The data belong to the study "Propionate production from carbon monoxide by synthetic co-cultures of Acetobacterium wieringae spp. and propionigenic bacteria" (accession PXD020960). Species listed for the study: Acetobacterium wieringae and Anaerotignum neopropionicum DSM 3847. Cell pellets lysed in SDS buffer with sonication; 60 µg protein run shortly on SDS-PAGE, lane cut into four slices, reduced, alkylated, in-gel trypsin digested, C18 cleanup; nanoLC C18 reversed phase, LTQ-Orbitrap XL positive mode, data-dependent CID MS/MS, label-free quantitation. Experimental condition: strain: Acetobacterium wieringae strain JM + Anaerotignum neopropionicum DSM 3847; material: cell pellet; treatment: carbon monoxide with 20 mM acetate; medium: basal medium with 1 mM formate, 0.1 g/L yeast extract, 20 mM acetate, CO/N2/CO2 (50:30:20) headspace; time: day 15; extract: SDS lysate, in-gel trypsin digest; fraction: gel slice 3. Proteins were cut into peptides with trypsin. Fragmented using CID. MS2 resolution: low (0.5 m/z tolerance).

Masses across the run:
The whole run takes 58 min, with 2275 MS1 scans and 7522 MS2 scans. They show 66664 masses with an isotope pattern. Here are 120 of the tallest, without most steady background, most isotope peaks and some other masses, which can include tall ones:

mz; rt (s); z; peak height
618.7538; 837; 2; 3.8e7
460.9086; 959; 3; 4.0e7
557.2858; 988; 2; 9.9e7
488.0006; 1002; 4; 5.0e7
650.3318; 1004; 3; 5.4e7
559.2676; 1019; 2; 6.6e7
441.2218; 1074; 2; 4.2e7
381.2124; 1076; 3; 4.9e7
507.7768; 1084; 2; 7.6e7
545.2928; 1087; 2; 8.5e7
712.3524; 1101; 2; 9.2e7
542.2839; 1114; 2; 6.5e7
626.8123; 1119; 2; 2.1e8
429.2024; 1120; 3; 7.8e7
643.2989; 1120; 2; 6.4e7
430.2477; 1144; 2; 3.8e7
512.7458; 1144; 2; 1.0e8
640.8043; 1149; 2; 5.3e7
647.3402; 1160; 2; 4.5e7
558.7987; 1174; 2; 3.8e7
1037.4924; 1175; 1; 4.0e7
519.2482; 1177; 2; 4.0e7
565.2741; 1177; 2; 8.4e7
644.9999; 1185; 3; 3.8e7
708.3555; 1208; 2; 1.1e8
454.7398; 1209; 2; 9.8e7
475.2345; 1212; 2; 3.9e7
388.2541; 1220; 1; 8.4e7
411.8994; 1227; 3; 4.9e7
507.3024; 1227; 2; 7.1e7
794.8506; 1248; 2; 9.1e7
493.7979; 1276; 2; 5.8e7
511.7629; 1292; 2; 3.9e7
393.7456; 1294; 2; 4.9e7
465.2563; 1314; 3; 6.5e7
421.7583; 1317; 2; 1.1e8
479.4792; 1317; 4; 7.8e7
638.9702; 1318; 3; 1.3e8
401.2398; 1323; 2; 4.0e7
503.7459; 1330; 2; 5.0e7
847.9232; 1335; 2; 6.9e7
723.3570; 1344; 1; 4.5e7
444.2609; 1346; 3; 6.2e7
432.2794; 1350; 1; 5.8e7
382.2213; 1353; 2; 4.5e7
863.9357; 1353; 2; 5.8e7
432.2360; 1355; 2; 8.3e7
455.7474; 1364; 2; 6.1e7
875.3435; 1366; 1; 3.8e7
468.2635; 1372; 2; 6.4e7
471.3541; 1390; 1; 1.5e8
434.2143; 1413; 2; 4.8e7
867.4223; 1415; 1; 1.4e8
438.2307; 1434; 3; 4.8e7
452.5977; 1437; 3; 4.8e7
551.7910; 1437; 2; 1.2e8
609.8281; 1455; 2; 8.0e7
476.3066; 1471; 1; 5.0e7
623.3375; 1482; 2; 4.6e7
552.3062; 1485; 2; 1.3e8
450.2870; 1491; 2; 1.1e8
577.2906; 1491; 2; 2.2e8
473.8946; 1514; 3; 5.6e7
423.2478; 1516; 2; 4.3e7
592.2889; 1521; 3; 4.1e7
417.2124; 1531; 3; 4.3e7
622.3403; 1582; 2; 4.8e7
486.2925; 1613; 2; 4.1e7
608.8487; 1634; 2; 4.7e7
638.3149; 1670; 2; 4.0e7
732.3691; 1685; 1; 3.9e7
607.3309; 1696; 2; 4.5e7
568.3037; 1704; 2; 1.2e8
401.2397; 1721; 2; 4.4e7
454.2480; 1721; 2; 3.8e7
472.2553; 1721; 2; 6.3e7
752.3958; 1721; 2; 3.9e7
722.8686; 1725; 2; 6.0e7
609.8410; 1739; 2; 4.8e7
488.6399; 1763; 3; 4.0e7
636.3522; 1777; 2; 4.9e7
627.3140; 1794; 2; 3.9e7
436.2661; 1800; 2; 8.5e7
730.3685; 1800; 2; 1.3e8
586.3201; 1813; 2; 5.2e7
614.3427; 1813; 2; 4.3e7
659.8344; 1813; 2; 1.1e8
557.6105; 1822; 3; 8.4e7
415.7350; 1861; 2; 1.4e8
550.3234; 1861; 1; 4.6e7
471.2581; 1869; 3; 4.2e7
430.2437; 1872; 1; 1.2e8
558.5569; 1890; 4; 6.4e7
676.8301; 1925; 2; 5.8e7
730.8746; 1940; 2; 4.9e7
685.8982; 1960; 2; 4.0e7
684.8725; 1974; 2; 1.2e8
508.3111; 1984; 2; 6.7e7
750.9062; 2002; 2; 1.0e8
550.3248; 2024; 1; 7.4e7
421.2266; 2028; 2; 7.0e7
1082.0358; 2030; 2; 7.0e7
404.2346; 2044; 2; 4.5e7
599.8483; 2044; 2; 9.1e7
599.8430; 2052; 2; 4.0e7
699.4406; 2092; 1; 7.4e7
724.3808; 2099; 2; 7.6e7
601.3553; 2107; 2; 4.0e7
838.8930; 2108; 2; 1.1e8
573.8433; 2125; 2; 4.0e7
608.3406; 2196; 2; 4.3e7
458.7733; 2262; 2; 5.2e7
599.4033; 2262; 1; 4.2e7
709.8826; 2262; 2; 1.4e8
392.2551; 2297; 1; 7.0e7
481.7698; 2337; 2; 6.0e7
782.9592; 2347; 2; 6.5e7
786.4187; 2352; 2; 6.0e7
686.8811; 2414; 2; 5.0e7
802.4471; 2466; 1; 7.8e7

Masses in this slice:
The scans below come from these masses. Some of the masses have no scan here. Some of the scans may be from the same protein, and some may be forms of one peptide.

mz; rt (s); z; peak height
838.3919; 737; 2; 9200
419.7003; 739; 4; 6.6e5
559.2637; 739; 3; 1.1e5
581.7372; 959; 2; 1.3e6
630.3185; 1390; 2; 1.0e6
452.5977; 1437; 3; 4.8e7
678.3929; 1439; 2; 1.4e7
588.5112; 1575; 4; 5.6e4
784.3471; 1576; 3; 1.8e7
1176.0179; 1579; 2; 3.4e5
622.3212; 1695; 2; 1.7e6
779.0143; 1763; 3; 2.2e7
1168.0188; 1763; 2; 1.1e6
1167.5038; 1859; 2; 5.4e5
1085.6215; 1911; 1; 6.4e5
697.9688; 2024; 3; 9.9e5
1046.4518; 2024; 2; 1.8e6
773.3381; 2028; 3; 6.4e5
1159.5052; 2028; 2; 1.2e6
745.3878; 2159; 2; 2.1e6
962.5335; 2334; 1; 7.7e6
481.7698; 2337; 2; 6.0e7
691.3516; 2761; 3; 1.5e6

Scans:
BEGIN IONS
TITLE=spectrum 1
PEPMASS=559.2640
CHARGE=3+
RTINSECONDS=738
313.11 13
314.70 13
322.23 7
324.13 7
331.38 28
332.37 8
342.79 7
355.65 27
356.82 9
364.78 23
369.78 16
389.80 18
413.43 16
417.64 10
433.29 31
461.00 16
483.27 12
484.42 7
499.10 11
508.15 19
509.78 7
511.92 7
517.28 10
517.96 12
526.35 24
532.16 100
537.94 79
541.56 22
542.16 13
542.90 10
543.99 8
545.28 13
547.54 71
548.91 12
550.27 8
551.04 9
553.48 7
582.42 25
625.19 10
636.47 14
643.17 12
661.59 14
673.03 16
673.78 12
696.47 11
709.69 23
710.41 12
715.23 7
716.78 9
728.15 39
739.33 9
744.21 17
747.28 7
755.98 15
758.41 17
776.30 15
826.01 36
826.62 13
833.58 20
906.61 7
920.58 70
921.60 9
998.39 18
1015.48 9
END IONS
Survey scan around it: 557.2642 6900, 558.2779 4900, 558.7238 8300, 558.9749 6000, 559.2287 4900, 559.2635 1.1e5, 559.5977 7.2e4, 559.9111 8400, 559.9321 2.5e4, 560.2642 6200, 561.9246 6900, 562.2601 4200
Identified fragments:
y6++: 331.38
y8++: 417.64
y4: 433.29
y9++: 461.00
y10++: 517.28
b4: 542.16
parent-H2O+++: 553.48
b5-H2O: 625.19
y12++: 636.47
b5: 643.17
y6: 661.59
b12++: 673.03
y14++ or y7-H2O: 758.41
y7: 776.30
y8: 833.58
y9: 920.58
y9 isotope: 921.60
b9: 1015.48
ID: C[+57.0215]PM[+15.9949]HTISGDVETGKK
Est. probability: 0.99

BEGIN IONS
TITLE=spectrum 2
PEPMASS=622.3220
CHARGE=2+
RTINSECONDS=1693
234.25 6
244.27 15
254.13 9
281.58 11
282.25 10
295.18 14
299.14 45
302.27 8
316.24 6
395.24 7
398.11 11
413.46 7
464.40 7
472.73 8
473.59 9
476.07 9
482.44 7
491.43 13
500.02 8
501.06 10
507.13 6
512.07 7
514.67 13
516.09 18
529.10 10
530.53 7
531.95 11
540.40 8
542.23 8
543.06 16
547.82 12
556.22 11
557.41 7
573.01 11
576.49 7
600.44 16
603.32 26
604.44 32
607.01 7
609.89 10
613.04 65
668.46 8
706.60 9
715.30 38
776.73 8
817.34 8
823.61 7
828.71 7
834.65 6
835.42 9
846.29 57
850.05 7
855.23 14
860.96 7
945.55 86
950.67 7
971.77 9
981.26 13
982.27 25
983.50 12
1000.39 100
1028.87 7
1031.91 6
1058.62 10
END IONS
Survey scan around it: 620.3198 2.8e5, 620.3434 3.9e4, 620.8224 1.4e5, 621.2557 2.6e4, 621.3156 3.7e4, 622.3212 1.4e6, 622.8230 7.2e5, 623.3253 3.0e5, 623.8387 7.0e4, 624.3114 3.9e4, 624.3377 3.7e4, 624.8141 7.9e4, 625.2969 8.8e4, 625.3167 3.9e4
Identified fragments:
b3: 299.14
b4: 398.11
y5 or b5: 529.10
parent-H2O++: 613.04
y7: 715.30
y8: 846.29
y9: 945.55
b10: 1000.39
y10: 1058.62
ID: NAIVMGEDGLPK
Est. probability: 0.99

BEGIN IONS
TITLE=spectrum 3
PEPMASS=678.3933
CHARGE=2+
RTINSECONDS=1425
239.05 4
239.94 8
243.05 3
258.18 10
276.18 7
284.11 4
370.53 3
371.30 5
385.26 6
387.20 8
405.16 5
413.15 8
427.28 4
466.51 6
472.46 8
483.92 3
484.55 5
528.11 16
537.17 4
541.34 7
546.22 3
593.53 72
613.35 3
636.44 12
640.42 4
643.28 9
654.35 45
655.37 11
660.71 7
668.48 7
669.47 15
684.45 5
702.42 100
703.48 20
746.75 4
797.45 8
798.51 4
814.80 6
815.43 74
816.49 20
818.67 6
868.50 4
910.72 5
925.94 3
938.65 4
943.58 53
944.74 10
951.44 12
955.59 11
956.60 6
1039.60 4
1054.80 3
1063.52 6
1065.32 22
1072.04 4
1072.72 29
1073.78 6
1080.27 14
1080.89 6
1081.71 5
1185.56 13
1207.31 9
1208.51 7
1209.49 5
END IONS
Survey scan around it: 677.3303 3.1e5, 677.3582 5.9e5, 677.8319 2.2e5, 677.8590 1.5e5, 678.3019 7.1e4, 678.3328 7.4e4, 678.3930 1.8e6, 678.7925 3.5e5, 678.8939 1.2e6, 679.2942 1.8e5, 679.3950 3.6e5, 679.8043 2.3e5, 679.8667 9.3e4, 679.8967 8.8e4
Identified fragments:
y2-H2O: 258.18
y2: 276.18
b3: 284.11
a4: 385.26
y3-H2O: 387.20
y3: 405.16
b4: 413.15
y8++: 472.46
b5: 541.34
y10++: 593.53
b6-H2O: 636.44
y11++: 643.28
b6: 654.35
b6 isotope: 655.37
parent-H2O++: 669.47
y6: 702.42
y6 isotope: 703.48
y7-H2O: 797.45
y7: 815.43
y7 isotope: 816.49
y8: 943.58
y8 isotope: 944.74
b9: 951.44
b10-NH3: 1063.52
y9: 1072.72
y9 isotope: 1073.78
y10: 1185.56
ID: AVIEKLPTVEEK
Est. probability: 0.99

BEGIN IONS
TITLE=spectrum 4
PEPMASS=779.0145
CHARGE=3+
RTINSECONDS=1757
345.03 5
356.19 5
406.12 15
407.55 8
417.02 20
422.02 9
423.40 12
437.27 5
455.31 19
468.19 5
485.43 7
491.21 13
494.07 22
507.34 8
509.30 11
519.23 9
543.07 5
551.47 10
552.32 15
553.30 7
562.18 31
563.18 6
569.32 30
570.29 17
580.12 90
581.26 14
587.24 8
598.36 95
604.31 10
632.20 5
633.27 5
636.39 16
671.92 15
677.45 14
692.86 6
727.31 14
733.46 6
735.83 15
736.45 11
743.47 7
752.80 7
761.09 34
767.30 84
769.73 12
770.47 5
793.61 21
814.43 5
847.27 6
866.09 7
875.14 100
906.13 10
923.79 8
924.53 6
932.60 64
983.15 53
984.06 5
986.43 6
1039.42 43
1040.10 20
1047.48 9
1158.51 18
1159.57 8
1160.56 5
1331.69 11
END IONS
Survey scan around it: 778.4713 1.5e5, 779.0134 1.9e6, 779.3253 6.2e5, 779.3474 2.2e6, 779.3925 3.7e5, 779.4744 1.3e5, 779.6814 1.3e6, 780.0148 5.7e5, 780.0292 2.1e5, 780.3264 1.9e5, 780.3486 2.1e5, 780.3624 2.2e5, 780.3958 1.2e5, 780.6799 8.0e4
Identified fragments:
b4-NH3: 455.31
y14+++: 491.21
y9++: 494.07
y4: 507.34
y10++: 551.47
b5-H2O: 569.32
y11++: 580.12
b5: 587.24
y12++: 636.39
y13++: 671.92
y6: 677.45
y14++: 735.83
b14++: 761.09
y15++: 793.61
y7: 814.43
b7-H2O: 847.27
y16++: 875.14
b17-H2O++: 906.13
y17++: 932.60
y18++: 983.15
y9: 986.43
y19++: 1039.42
b9-NH3: 1047.48
y11: 1158.51
y11 isotope: 1159.57
ID: QELTDYDQAIGDGDHGINMSR
Est. probability: 0.99

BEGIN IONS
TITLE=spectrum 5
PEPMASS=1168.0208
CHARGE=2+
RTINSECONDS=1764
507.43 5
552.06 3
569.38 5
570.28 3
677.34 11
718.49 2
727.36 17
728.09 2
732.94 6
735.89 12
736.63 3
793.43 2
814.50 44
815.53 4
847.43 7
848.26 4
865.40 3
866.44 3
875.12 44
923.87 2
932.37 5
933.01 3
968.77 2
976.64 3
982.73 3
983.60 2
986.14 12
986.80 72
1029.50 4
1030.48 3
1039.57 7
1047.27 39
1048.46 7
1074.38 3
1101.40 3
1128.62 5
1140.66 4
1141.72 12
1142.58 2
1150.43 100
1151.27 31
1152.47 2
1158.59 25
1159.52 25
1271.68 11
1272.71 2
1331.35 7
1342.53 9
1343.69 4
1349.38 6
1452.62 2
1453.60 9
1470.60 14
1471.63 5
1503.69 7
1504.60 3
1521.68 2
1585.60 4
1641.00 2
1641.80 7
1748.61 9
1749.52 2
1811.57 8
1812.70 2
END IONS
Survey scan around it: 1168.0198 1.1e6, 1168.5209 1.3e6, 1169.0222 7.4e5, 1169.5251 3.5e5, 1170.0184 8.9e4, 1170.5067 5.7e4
Same neutral mass as scan 4, in a different charge state and at about the same time. The peaks in common include that scan's y7, y9, y11, y14++, y15++, y16++, y17++ and y19++.
Identified fragments:
y4: 507.43
b5-H2O: 569.38
y6: 677.34
y14++: 735.89
y15++: 793.43
y7: 814.50
y7 isotope: 815.53
b7-H2O: 847.43
b7: 865.40
y16++: 875.12
y17++: 932.37
y9: 986.80
y19++: 1039.57
b9-NH3: 1047.27
b9-NH3 isotope: 1048.46
y10: 1101.40
y11-H2O: 1140.66
y11: 1158.59
y12: 1271.68
y12 isotope: 1272.71
y13: 1342.53
y13 isotope: 1343.69
y14-H2O: 1452.62
y14-NH3: 1453.60
y14: 1470.60
y14 isotope: 1471.63
b14-H2O: 1503.69
b14: 1521.68
y15: 1585.60
b15-NH3: 1641.80
y16: 1748.61
y16 isotope: 1749.52
ID: QELTDYDQAIGDGDHGINMSR
Est. probability: 0.99

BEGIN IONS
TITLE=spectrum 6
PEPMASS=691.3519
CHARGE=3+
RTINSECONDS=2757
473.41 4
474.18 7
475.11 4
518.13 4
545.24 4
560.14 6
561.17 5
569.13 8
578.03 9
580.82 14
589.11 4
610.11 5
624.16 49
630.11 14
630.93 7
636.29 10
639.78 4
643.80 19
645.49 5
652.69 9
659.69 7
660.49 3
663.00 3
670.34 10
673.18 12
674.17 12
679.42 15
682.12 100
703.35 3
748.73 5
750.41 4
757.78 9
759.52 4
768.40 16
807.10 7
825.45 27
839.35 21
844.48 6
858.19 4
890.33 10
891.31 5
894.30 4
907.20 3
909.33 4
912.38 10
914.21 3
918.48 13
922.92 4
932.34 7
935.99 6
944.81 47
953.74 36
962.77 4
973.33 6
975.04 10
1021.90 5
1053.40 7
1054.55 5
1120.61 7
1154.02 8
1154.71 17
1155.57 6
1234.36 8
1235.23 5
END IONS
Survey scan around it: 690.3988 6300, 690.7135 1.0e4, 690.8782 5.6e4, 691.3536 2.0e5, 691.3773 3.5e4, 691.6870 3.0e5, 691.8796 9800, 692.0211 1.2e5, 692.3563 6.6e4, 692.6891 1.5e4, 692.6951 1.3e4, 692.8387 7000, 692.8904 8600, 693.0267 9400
Identified fragments:
b13++: 580.82
b14++: 624.16
b15-H2O++: 643.80
b15++: 652.69
b7-H2O: 670.34
y7-H2O: 750.41
b17++: 757.78
y7: 768.40
y8: 825.45
b18++: 839.35
y9: 912.38
b20++: 918.48
b21-H2O++: 944.81
b21++: 953.74
ID: AVGM[+15.9949]TLVSTVGGASGPLYGTAF
Est. probability: 0.60

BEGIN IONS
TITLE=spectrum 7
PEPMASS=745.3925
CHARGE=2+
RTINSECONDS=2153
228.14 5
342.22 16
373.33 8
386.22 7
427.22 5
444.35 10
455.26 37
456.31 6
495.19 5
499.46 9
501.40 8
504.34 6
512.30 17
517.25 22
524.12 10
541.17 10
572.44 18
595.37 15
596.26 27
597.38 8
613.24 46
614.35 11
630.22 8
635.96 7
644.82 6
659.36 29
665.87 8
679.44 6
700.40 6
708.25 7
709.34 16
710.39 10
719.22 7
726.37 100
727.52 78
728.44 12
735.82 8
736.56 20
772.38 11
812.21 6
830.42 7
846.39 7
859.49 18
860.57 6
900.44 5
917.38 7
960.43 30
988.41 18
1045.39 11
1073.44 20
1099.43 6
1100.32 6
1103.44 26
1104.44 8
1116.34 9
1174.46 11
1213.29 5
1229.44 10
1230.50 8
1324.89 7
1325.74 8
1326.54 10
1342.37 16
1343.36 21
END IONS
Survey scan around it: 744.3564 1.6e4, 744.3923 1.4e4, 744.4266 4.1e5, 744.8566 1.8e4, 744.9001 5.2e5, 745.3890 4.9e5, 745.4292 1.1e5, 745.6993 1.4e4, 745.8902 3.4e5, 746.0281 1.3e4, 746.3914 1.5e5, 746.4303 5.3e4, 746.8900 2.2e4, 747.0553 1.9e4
Identified fragments:
y3-NH3: 342.22
b4-H2O: 504.34
b6-H2O: 700.40
parent-H2O++: 736.56
y7: 772.38
b7: 846.39
b8-NH3: 900.44
b8: 917.38
b12-H2O: 1325.74
b12-NH3: 1326.54
ID: MM[+15.9949]QDVPKADVVIK
Est. probability: 0.25
Lower-ranked matches: M[+15.9949]MQDVPKADVVIK (0.15)
Positional isomers that this scan does not fully resolve.

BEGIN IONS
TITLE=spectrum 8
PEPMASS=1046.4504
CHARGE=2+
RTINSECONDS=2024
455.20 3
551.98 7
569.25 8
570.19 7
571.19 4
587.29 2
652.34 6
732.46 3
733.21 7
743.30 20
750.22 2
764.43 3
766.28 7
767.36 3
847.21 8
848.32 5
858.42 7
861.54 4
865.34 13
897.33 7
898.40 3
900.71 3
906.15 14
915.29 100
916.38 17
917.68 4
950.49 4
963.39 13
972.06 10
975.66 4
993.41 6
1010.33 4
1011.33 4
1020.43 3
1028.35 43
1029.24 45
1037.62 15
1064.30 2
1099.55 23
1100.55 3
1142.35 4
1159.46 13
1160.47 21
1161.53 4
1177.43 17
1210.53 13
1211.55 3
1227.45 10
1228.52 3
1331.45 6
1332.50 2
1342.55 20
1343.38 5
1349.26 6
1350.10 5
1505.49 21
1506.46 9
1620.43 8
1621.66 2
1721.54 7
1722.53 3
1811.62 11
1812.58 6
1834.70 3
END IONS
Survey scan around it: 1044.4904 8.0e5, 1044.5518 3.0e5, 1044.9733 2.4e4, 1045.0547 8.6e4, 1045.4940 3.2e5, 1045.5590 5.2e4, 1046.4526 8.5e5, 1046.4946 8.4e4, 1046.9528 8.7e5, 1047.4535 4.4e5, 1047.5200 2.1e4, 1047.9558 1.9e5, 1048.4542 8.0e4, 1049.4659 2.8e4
Against scan 4, the neutral mass is about 243.14 Da lighter. The peaks in common include scan 4's b5. Moved by the same mass, divided by the ion's charge: that scan's y9 to 743.30 (y7 here), y11 to 915.29 (y9 here), y18++ to 861.54 (y16++ here).
Identified fragments:
b4-NH3: 455.20
b5-H2O: 569.25
b5: 587.29
b6-NH3: 733.21
y7: 743.30
b6: 750.22
b7-H2O: 847.21
y16++: 861.54
b7: 865.34
y9-H2O: 897.33
y9: 915.29
y9 isotope: 916.38
b18++: 972.06
b8: 993.41
y10-H2O: 1010.33
y10: 1028.35
parent-H2O++: 1037.62
b9: 1064.30
y11: 1099.55
y11 isotope: 1100.55
b10-H2O: 1159.46
b10-NH3: 1160.47
b10-NH3 isotope: 1161.53
b10: 1177.43
y12-NH3: 1210.53
y12-NH3 isotope: 1211.55
y12: 1227.45
y12 isotope: 1228.52
b12-H2O: 1331.45
y13: 1342.55
y13 isotope: 1343.38
y14: 1505.49
y14 isotope: 1506.46
y15: 1620.43
y16: 1721.54
y16 isotope: 1722.53
b17-NH3: 1811.62
b17-NH3 isotope: 1812.58
y17: 1834.70
ID: QELTDYDQAIGDGDHGINM
Est. probability: 0.99

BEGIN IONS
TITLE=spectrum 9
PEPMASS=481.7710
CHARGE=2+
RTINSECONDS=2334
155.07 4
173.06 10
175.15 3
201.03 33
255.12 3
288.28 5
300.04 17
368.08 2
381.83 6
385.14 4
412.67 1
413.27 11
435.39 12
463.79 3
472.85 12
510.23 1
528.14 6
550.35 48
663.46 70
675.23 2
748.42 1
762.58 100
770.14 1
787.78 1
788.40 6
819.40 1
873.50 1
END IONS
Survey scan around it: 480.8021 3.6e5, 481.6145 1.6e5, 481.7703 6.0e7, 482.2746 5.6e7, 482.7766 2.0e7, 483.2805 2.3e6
Identified fragments:
a2: 173.06
y1: 175.15
b2: 201.03
y2: 288.28
b3: 300.04
y6++: 381.83
a4: 385.14
b4: 413.27
y3: 435.39
parent-H2O++: 472.85
b5: 528.14
y4: 550.35
y5: 663.46
b6: 675.23
y6: 762.58
b7: 788.40
y7-H2O: 873.50
ID: AEVLDFIR
Est. probability: 0.99

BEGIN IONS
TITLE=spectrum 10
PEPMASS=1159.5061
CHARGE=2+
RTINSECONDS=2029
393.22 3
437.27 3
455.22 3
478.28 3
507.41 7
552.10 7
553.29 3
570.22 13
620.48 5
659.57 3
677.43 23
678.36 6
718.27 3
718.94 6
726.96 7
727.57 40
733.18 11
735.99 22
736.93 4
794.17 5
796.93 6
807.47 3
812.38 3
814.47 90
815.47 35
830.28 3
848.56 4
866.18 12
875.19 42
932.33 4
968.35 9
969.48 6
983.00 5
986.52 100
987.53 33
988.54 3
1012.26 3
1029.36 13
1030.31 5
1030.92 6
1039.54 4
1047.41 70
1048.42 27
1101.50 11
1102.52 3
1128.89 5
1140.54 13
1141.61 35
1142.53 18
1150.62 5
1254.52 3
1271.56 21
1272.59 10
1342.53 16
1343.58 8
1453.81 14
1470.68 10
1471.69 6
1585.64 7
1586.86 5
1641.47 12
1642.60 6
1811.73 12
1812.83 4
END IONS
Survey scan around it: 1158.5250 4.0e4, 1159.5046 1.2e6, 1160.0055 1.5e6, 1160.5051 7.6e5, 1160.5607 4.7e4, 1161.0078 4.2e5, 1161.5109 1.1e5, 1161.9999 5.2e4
Against scan 4, the neutral mass is about 17.02 Da lighter. The peaks in common include that scan's y6, y7, y9, y14++, y16++, y17++, y18++ and y19++. Moved by the same mass: scan 4's b5 to 570.22.
Identified fragments:
y3: 393.22
b4-H2O: 437.27
b4: 455.22
y4: 507.41
b5-H2O: 552.10
b5: 570.22
y5: 620.48
y6: 677.43
y6 isotope: 678.36
b6: 733.18
y14++: 735.99
y7: 814.47
y7 isotope: 815.47
b7-H2O: 830.28
b7: 848.56
y16++: 875.19
y17++: 932.33
y9-H2O: 968.35
y18++: 983.00
y9: 986.52
y9 isotope: 987.53
b9-H2O: 1029.36
y19++: 1039.54
b9: 1047.41
b9 isotope: 1048.42
y10: 1101.50
y10 isotope: 1102.52
y11-H2O: 1140.54
parent-H2O++: 1150.62
y12-NH3: 1254.52
y12: 1271.56
y12 isotope: 1272.59
y13: 1342.53
y13 isotope: 1343.58
y14: 1470.68
y14 isotope: 1471.69
y15: 1585.64
b15: 1641.47
b15 isotope: 1642.60
b17: 1811.73
b17 isotope: 1812.83
ID: [-17.0265]-QELTDYDQAIGDGDHGINMSR
Est. probability: 0.99

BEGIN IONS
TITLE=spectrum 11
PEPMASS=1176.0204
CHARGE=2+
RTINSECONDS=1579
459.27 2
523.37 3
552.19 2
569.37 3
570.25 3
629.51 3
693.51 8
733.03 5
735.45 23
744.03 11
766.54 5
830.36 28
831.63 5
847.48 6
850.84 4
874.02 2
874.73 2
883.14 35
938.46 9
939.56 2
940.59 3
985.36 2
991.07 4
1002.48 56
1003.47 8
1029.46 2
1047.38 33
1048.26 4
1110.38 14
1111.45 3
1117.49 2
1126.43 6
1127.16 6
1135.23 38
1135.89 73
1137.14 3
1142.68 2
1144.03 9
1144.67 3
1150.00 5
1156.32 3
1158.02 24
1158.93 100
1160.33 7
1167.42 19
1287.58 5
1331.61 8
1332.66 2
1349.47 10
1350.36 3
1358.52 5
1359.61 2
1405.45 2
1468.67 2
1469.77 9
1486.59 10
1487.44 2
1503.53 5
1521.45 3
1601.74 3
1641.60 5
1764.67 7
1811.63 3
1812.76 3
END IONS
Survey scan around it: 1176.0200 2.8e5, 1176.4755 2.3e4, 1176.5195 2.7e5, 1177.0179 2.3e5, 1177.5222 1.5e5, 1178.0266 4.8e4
Compared with scan 5, this peptide measures about 16.00 Da heavier. Recurring here: scan 5's b14. Moved by the same mass: scan 5's y4 to 523.37, y6 to 693.51, y7 to 830.36, y9 to 1002.48, y10 to 1117.49.
Identified fragments:
y4: 523.37
b5-H2O: 569.37
y6: 693.51
y14++: 744.03
y7: 830.36
b7-H2O: 847.48
y16++: 883.14
y17++: 940.59
y9-NH3: 985.36
y18++: 991.07
y9: 1002.48
y9 isotope: 1003.47
y19++ or b9-NH3: 1047.38
y10: 1117.49
y11-H2O: 1156.32
b10-NH3: 1160.33
y12: 1287.58
b12-H2O: 1331.61
b12: 1349.47
b12 isotope: 1350.36
y13: 1358.52
y13 isotope: 1359.61
y14-H2O: 1468.67
y14-NH3: 1469.77
y14: 1486.59
y14 isotope: 1487.44
b14-H2O: 1503.53
b14: 1521.45
y15: 1601.74
b15-NH3: 1641.60
y16: 1764.67
b17-NH3: 1811.63
b17-NH3 isotope: 1812.76
ID: QELTDYDQAIGDGDHGINM[+15.9949]SR
Est. probability: 0.99

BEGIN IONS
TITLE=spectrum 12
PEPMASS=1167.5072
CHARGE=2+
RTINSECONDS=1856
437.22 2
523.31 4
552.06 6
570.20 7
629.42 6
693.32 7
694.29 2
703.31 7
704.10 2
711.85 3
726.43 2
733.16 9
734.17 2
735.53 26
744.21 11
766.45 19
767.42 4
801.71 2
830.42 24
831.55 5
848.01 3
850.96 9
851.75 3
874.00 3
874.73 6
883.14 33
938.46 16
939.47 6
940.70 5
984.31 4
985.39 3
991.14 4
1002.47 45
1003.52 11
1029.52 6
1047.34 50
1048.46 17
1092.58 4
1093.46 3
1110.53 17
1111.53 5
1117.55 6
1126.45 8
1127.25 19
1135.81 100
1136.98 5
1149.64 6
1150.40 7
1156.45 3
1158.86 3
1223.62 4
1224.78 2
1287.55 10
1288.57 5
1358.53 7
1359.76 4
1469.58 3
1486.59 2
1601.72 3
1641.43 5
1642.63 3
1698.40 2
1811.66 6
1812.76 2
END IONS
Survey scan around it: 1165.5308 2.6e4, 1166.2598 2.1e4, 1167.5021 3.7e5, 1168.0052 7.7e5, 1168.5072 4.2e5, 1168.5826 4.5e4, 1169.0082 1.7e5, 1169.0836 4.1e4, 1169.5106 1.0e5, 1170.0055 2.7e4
Relative to scan 10, this peptide measures about 16.00 Da heavier. Recurring here: that scan's b5, b6, b9 and b17. Moved by the same mass: scan 10's y4 to 523.31, y6 to 693.32, y7 to 830.42, y9 to 1002.47, y10 to 1117.55.
Identified fragments:
b4-H2O: 437.22
y4: 523.31
b5: 570.20
y6: 693.32
y6 isotope: 694.29
b6: 733.16
b6 isotope: 734.17
y14++: 744.21
y7: 830.42
y7 isotope: 831.55
y16++: 883.14
y9-H2O: 984.31
y9: 1002.47
y9 isotope: 1003.52
b9-H2O: 1029.52
b9: 1047.34
b9 isotope: 1048.46
y10: 1117.55
y11-H2O: 1156.45
y12: 1287.55
y12 isotope: 1288.57
y13: 1358.53
y14-NH3: 1469.58
y15: 1601.72
b17: 1811.66
b17 isotope: 1812.76
ID: [-17.0265]-QELTDYDQAIGDGDHGINM[+15.9949]SR
Est. probability: 0.99

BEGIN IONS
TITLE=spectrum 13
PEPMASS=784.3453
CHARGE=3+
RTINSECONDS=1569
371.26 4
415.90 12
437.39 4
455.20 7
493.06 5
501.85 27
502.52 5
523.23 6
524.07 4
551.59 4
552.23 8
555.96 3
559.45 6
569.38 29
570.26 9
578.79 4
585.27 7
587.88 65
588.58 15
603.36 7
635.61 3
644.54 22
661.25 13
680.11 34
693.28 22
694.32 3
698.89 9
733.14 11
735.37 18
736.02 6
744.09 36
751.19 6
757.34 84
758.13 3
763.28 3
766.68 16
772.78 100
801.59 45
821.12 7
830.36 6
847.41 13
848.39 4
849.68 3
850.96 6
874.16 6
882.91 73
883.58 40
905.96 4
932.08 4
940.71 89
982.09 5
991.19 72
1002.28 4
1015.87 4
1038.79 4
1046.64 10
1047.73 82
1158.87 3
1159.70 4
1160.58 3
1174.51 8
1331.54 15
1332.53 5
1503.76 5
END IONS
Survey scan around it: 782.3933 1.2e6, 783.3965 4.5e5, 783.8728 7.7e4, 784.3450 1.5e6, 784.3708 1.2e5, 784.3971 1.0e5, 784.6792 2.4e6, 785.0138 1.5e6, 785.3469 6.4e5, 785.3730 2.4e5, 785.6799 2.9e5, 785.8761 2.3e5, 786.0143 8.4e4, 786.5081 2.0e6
Same neutral mass as scan 11, at another charge and at about the same time. Recurring here: that scan's y4, y6, y7, y9, y14++, y16++, y17++ and y18++.
Identified fragments:
b3: 371.26
y7++: 415.90
b4-NH3: 455.20
y9++: 501.85
y4: 523.23
b5-H2O: 569.38
y11++: 587.88
y12++: 644.54
y18+++: 661.25
y13++: 680.11
y6: 693.28
y6 isotope: 694.32
y19+++: 698.89
b6-NH3: 733.14
y14++: 744.09
y15++: 801.59
y7: 830.36
b7-H2O: 847.41
y16++: 882.91
b17-H2O++: 905.96
y17++: 940.71
y18++: 991.19
y9: 1002.28
b9-H2O: 1046.64
y19++: 1047.73
y11: 1174.51
b12-H2O: 1331.54
b12-H2O isotope: 1332.53
ID: QELTDYDQAIGDGDHGINM[+15.9949]SR
Est. probability: 0.99

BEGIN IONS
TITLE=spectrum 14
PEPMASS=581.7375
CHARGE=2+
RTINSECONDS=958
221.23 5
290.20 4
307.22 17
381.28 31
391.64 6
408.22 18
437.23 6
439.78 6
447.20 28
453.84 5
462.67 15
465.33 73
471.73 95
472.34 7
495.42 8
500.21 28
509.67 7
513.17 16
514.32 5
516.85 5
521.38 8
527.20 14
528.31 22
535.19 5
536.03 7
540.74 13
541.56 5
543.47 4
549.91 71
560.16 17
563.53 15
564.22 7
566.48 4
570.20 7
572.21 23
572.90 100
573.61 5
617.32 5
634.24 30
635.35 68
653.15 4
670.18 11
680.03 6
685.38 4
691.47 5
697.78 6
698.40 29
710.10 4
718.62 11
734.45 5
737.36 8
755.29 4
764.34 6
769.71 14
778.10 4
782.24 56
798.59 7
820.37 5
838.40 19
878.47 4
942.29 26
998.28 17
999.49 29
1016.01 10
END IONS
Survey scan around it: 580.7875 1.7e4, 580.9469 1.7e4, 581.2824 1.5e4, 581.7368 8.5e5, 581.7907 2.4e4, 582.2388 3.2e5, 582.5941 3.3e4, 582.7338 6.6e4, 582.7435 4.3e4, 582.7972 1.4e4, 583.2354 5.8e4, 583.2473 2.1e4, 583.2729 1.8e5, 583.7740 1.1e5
Identified fragments:
b2: 221.23
y2: 307.22
b3: 381.28
y3: 408.22
y4-H2O: 447.20
y4: 465.33
y8++: 471.73
a4 or y9++: 500.21
b4: 528.31
parent-H2O++: 572.90
y6-H2O: 617.32
y6: 635.35
b6: 698.40
b7-H2O: 737.36
b7: 755.29
y7-H2O: 764.34
y7: 782.24
b8-H2O: 838.40
y8: 942.29
b9-H2O: 998.28
y9: 999.49
ID: YGC[+57.0215]M[+15.9949]GLGTC[+57.0215]K
Est. probability: 0.99

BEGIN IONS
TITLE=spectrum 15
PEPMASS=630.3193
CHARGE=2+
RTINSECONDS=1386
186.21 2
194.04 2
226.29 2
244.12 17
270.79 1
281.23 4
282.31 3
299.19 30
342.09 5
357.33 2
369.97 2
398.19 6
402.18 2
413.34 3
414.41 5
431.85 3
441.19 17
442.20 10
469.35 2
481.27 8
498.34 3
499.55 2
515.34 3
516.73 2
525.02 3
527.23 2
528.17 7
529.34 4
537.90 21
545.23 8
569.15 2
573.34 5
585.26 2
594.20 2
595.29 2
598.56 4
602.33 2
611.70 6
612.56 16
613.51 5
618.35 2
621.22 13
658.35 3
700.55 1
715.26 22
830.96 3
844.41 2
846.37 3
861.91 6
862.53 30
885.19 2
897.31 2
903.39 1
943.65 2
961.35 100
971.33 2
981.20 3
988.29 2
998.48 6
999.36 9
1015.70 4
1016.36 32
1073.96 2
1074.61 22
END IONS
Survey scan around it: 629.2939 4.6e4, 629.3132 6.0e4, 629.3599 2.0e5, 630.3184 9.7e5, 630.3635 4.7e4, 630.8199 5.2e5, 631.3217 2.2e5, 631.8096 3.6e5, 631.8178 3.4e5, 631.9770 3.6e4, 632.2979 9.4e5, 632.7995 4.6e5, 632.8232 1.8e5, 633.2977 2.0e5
Against scan 2, the neutral mass is about 15.99 Da heavier. Recurring here: scan 2's b3, b4 and y7. Moved by the same mass: that scan's b10 to 1016.36, y8 to 862.53, y9 to 961.35, y10 to 1074.61.
Identified fragments:
b2: 186.21
y2: 244.12
b3-H2O: 281.23
b3: 299.19
y3: 357.33
b4: 398.19
y4: 414.41
y8++: 431.85
y9++: 481.27
b5-NH3: 528.17
y10++: 537.90
b5: 545.23
y11++: 573.34
parent-H2O++: 621.22
y6: 658.35
y7: 715.26
b8: 846.37
y8: 862.53
b9: 903.39
y9: 961.35
b10-H2O: 998.48
b10-NH3: 999.36
b10: 1016.36
y10: 1074.61
ID: NAIVM[+15.9949]GEDGLPK
Est. probability: 0.99

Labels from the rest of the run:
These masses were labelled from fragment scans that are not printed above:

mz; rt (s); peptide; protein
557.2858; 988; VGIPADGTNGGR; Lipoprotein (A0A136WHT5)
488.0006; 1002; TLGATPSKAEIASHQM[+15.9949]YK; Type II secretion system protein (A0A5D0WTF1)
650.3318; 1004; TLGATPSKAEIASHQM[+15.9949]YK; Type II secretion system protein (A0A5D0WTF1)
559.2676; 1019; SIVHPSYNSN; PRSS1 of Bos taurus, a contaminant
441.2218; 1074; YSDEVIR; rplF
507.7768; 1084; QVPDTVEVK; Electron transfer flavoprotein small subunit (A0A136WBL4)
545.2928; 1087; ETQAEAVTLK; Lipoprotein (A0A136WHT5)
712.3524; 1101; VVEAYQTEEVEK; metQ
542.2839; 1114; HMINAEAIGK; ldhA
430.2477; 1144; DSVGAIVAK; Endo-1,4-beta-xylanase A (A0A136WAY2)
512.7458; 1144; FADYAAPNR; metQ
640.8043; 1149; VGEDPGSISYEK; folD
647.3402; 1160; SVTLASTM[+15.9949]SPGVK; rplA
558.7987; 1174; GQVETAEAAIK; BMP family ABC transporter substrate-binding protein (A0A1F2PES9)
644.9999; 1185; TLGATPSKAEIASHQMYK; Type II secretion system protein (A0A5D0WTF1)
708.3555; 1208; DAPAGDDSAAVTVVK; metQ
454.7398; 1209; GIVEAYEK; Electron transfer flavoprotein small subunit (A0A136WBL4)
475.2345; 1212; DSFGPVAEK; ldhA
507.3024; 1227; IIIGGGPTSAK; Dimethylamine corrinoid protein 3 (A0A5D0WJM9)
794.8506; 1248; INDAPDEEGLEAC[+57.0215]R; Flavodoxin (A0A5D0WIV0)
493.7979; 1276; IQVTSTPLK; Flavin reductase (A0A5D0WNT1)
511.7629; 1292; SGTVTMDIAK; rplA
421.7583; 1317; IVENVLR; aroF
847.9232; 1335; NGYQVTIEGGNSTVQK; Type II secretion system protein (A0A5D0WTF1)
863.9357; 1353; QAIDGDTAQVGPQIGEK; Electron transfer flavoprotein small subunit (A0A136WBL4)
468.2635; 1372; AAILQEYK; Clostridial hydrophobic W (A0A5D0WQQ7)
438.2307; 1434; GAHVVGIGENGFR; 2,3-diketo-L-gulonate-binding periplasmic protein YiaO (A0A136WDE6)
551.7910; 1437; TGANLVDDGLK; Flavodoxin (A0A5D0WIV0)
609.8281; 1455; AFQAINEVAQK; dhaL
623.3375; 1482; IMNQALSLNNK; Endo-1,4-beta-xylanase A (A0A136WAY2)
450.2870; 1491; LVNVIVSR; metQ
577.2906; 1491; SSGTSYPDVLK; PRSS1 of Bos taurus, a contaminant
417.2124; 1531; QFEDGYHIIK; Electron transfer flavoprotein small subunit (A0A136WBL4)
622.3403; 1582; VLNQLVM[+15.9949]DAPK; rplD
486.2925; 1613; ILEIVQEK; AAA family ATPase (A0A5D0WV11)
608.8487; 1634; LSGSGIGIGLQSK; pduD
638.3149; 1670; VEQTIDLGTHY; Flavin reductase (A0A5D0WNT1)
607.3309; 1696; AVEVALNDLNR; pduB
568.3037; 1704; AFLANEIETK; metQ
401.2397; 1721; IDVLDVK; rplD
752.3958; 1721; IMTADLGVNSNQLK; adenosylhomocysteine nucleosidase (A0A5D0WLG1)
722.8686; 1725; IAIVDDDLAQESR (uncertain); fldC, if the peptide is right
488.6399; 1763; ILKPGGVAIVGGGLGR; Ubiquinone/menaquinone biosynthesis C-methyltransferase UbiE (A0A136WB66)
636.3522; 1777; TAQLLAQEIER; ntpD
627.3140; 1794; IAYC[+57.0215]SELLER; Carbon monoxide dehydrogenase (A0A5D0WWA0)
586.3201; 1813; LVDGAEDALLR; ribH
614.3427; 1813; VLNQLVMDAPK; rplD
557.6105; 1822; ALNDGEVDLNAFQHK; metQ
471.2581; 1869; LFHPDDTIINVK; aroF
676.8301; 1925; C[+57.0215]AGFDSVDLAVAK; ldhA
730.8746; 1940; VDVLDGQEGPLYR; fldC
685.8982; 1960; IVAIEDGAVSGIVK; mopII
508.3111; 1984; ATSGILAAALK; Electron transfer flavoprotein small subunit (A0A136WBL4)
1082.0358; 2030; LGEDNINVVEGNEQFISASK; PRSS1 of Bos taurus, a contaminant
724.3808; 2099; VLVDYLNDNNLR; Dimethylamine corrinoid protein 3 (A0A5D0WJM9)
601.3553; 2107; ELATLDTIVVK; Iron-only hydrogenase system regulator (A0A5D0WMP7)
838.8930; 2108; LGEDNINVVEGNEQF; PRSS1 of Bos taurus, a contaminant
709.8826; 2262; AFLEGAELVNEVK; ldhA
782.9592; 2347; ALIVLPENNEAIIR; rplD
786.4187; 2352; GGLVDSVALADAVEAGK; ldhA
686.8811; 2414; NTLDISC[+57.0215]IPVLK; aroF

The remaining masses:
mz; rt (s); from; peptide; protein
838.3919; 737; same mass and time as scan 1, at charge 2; C[+57.0215]PM[+15.9949]HTISGDVETGKK; Ion-translocating oxidoreductase complex subunit B (A0A1F2PH71)
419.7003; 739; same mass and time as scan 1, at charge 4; C[+57.0215]PM[+15.9949]HTISGDVETGKK; Ion-translocating oxidoreductase complex subunit B (A0A1F2PH71)
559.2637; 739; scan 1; C[+57.0215]PM[+15.9949]HTISGDVETGKK; Ion-translocating oxidoreductase complex subunit B (A0A1F2PH71)
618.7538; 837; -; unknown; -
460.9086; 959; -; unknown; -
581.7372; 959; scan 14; YGC[+57.0215]M[+15.9949]GLGTC[+57.0215]K; Ion-translocating oxidoreductase complex subunit B (A0A1F2PH71)
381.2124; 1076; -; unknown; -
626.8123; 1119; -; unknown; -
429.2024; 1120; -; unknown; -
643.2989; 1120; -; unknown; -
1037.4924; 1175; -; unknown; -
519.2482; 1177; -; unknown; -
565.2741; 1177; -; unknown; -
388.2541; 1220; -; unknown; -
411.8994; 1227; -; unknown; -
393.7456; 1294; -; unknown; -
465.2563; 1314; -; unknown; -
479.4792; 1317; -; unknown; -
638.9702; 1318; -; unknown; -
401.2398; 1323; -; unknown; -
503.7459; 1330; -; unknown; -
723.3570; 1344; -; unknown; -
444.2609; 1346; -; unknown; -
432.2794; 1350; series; likely an ethoxylated polymer, in a series 44.026 Da apart in neutral mass; -
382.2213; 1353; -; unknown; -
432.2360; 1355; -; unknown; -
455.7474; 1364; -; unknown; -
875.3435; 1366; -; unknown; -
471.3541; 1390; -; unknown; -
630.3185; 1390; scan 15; NAIVM[+15.9949]GEDGLPK; Ion-translocating oxidoreductase complex subunit B (A0A1F2PH71)
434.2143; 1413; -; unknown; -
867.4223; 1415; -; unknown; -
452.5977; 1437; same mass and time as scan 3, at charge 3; AVIEKLPTVEEK; dhaL
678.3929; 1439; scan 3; AVIEKLPTVEEK; dhaL
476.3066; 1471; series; likely an ethoxylated polymer, in a series 44.026 Da apart in neutral mass; -
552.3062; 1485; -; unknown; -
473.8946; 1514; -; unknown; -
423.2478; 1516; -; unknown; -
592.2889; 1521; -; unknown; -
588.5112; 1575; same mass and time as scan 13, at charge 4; QELTDYDQAIGDGDHGINM[+15.9949]SR; dhaL
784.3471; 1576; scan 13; QELTDYDQAIGDGDHGINM[+15.9949]SR; dhaL
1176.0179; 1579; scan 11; QELTDYDQAIGDGDHGINM[+15.9949]SR; dhaL
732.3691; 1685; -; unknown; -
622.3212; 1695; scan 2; NAIVMGEDGLPK; Ion-translocating oxidoreductase complex subunit B (A0A1F2PH71)
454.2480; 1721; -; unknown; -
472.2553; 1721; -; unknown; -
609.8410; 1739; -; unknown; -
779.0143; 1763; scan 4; QELTDYDQAIGDGDHGINMSR; dhaL
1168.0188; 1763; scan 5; QELTDYDQAIGDGDHGINMSR; dhaL
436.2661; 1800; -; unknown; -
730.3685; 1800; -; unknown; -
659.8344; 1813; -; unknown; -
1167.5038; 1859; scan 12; [-17.0265]-QELTDYDQAIGDGDHGINM[+15.9949]SR; dhaL
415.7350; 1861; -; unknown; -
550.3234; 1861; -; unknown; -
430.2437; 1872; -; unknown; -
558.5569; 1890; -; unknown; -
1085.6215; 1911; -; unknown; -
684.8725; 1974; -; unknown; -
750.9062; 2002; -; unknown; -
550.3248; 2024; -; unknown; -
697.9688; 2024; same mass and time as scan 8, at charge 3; QELTDYDQAIGDGDHGINM; dhaL
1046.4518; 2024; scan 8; QELTDYDQAIGDGDHGINM; dhaL
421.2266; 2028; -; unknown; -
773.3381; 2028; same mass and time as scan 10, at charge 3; [-17.0265]-QELTDYDQAIGDGDHGINMSR; dhaL
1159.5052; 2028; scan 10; [-17.0265]-QELTDYDQAIGDGDHGINMSR; dhaL
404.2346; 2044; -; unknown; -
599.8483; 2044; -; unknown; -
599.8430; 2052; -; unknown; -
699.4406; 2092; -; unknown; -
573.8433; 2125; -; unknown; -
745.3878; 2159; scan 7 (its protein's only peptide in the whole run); MM[+15.9949]QDVPKADVVIK (only a guess); Flagellar biosynthetic protein FlhB (A0A136WJ45), if the peptide is right (rests on one peptide)
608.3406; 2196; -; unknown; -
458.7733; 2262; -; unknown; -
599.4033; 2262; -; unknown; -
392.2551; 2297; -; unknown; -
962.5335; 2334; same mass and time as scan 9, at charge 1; AEVLDFIR; dhaL
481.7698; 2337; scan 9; AEVLDFIR; dhaL
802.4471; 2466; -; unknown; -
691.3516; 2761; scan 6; AVGM[+15.9949]TLVSTVGGASGPLYGTAF (uncertain); dhaL, if the peptide is right

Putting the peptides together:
- Scans 1, 2, 14 and 15: 3 peptides of Ion-translocating oxidoreductase complex subunit B (rsxB_2, A0A1F2PH71, Acetobacterium wieringae). These scans cover residues 140-149, 155-166 and 256-270 of its 333 residues.
- Scans 3, 4, 5, 8, 9, 10, 11, 12 and 13: 4 peptides of phosphoenolpyruvate--glycerone phosphotransferase (dhaL, A0A5D0WWJ0, Acetobacterium wieringae). These scans cover residues 5-12, 23-43 and 47-58 of its 212 residues. Scan 6 may belong here too.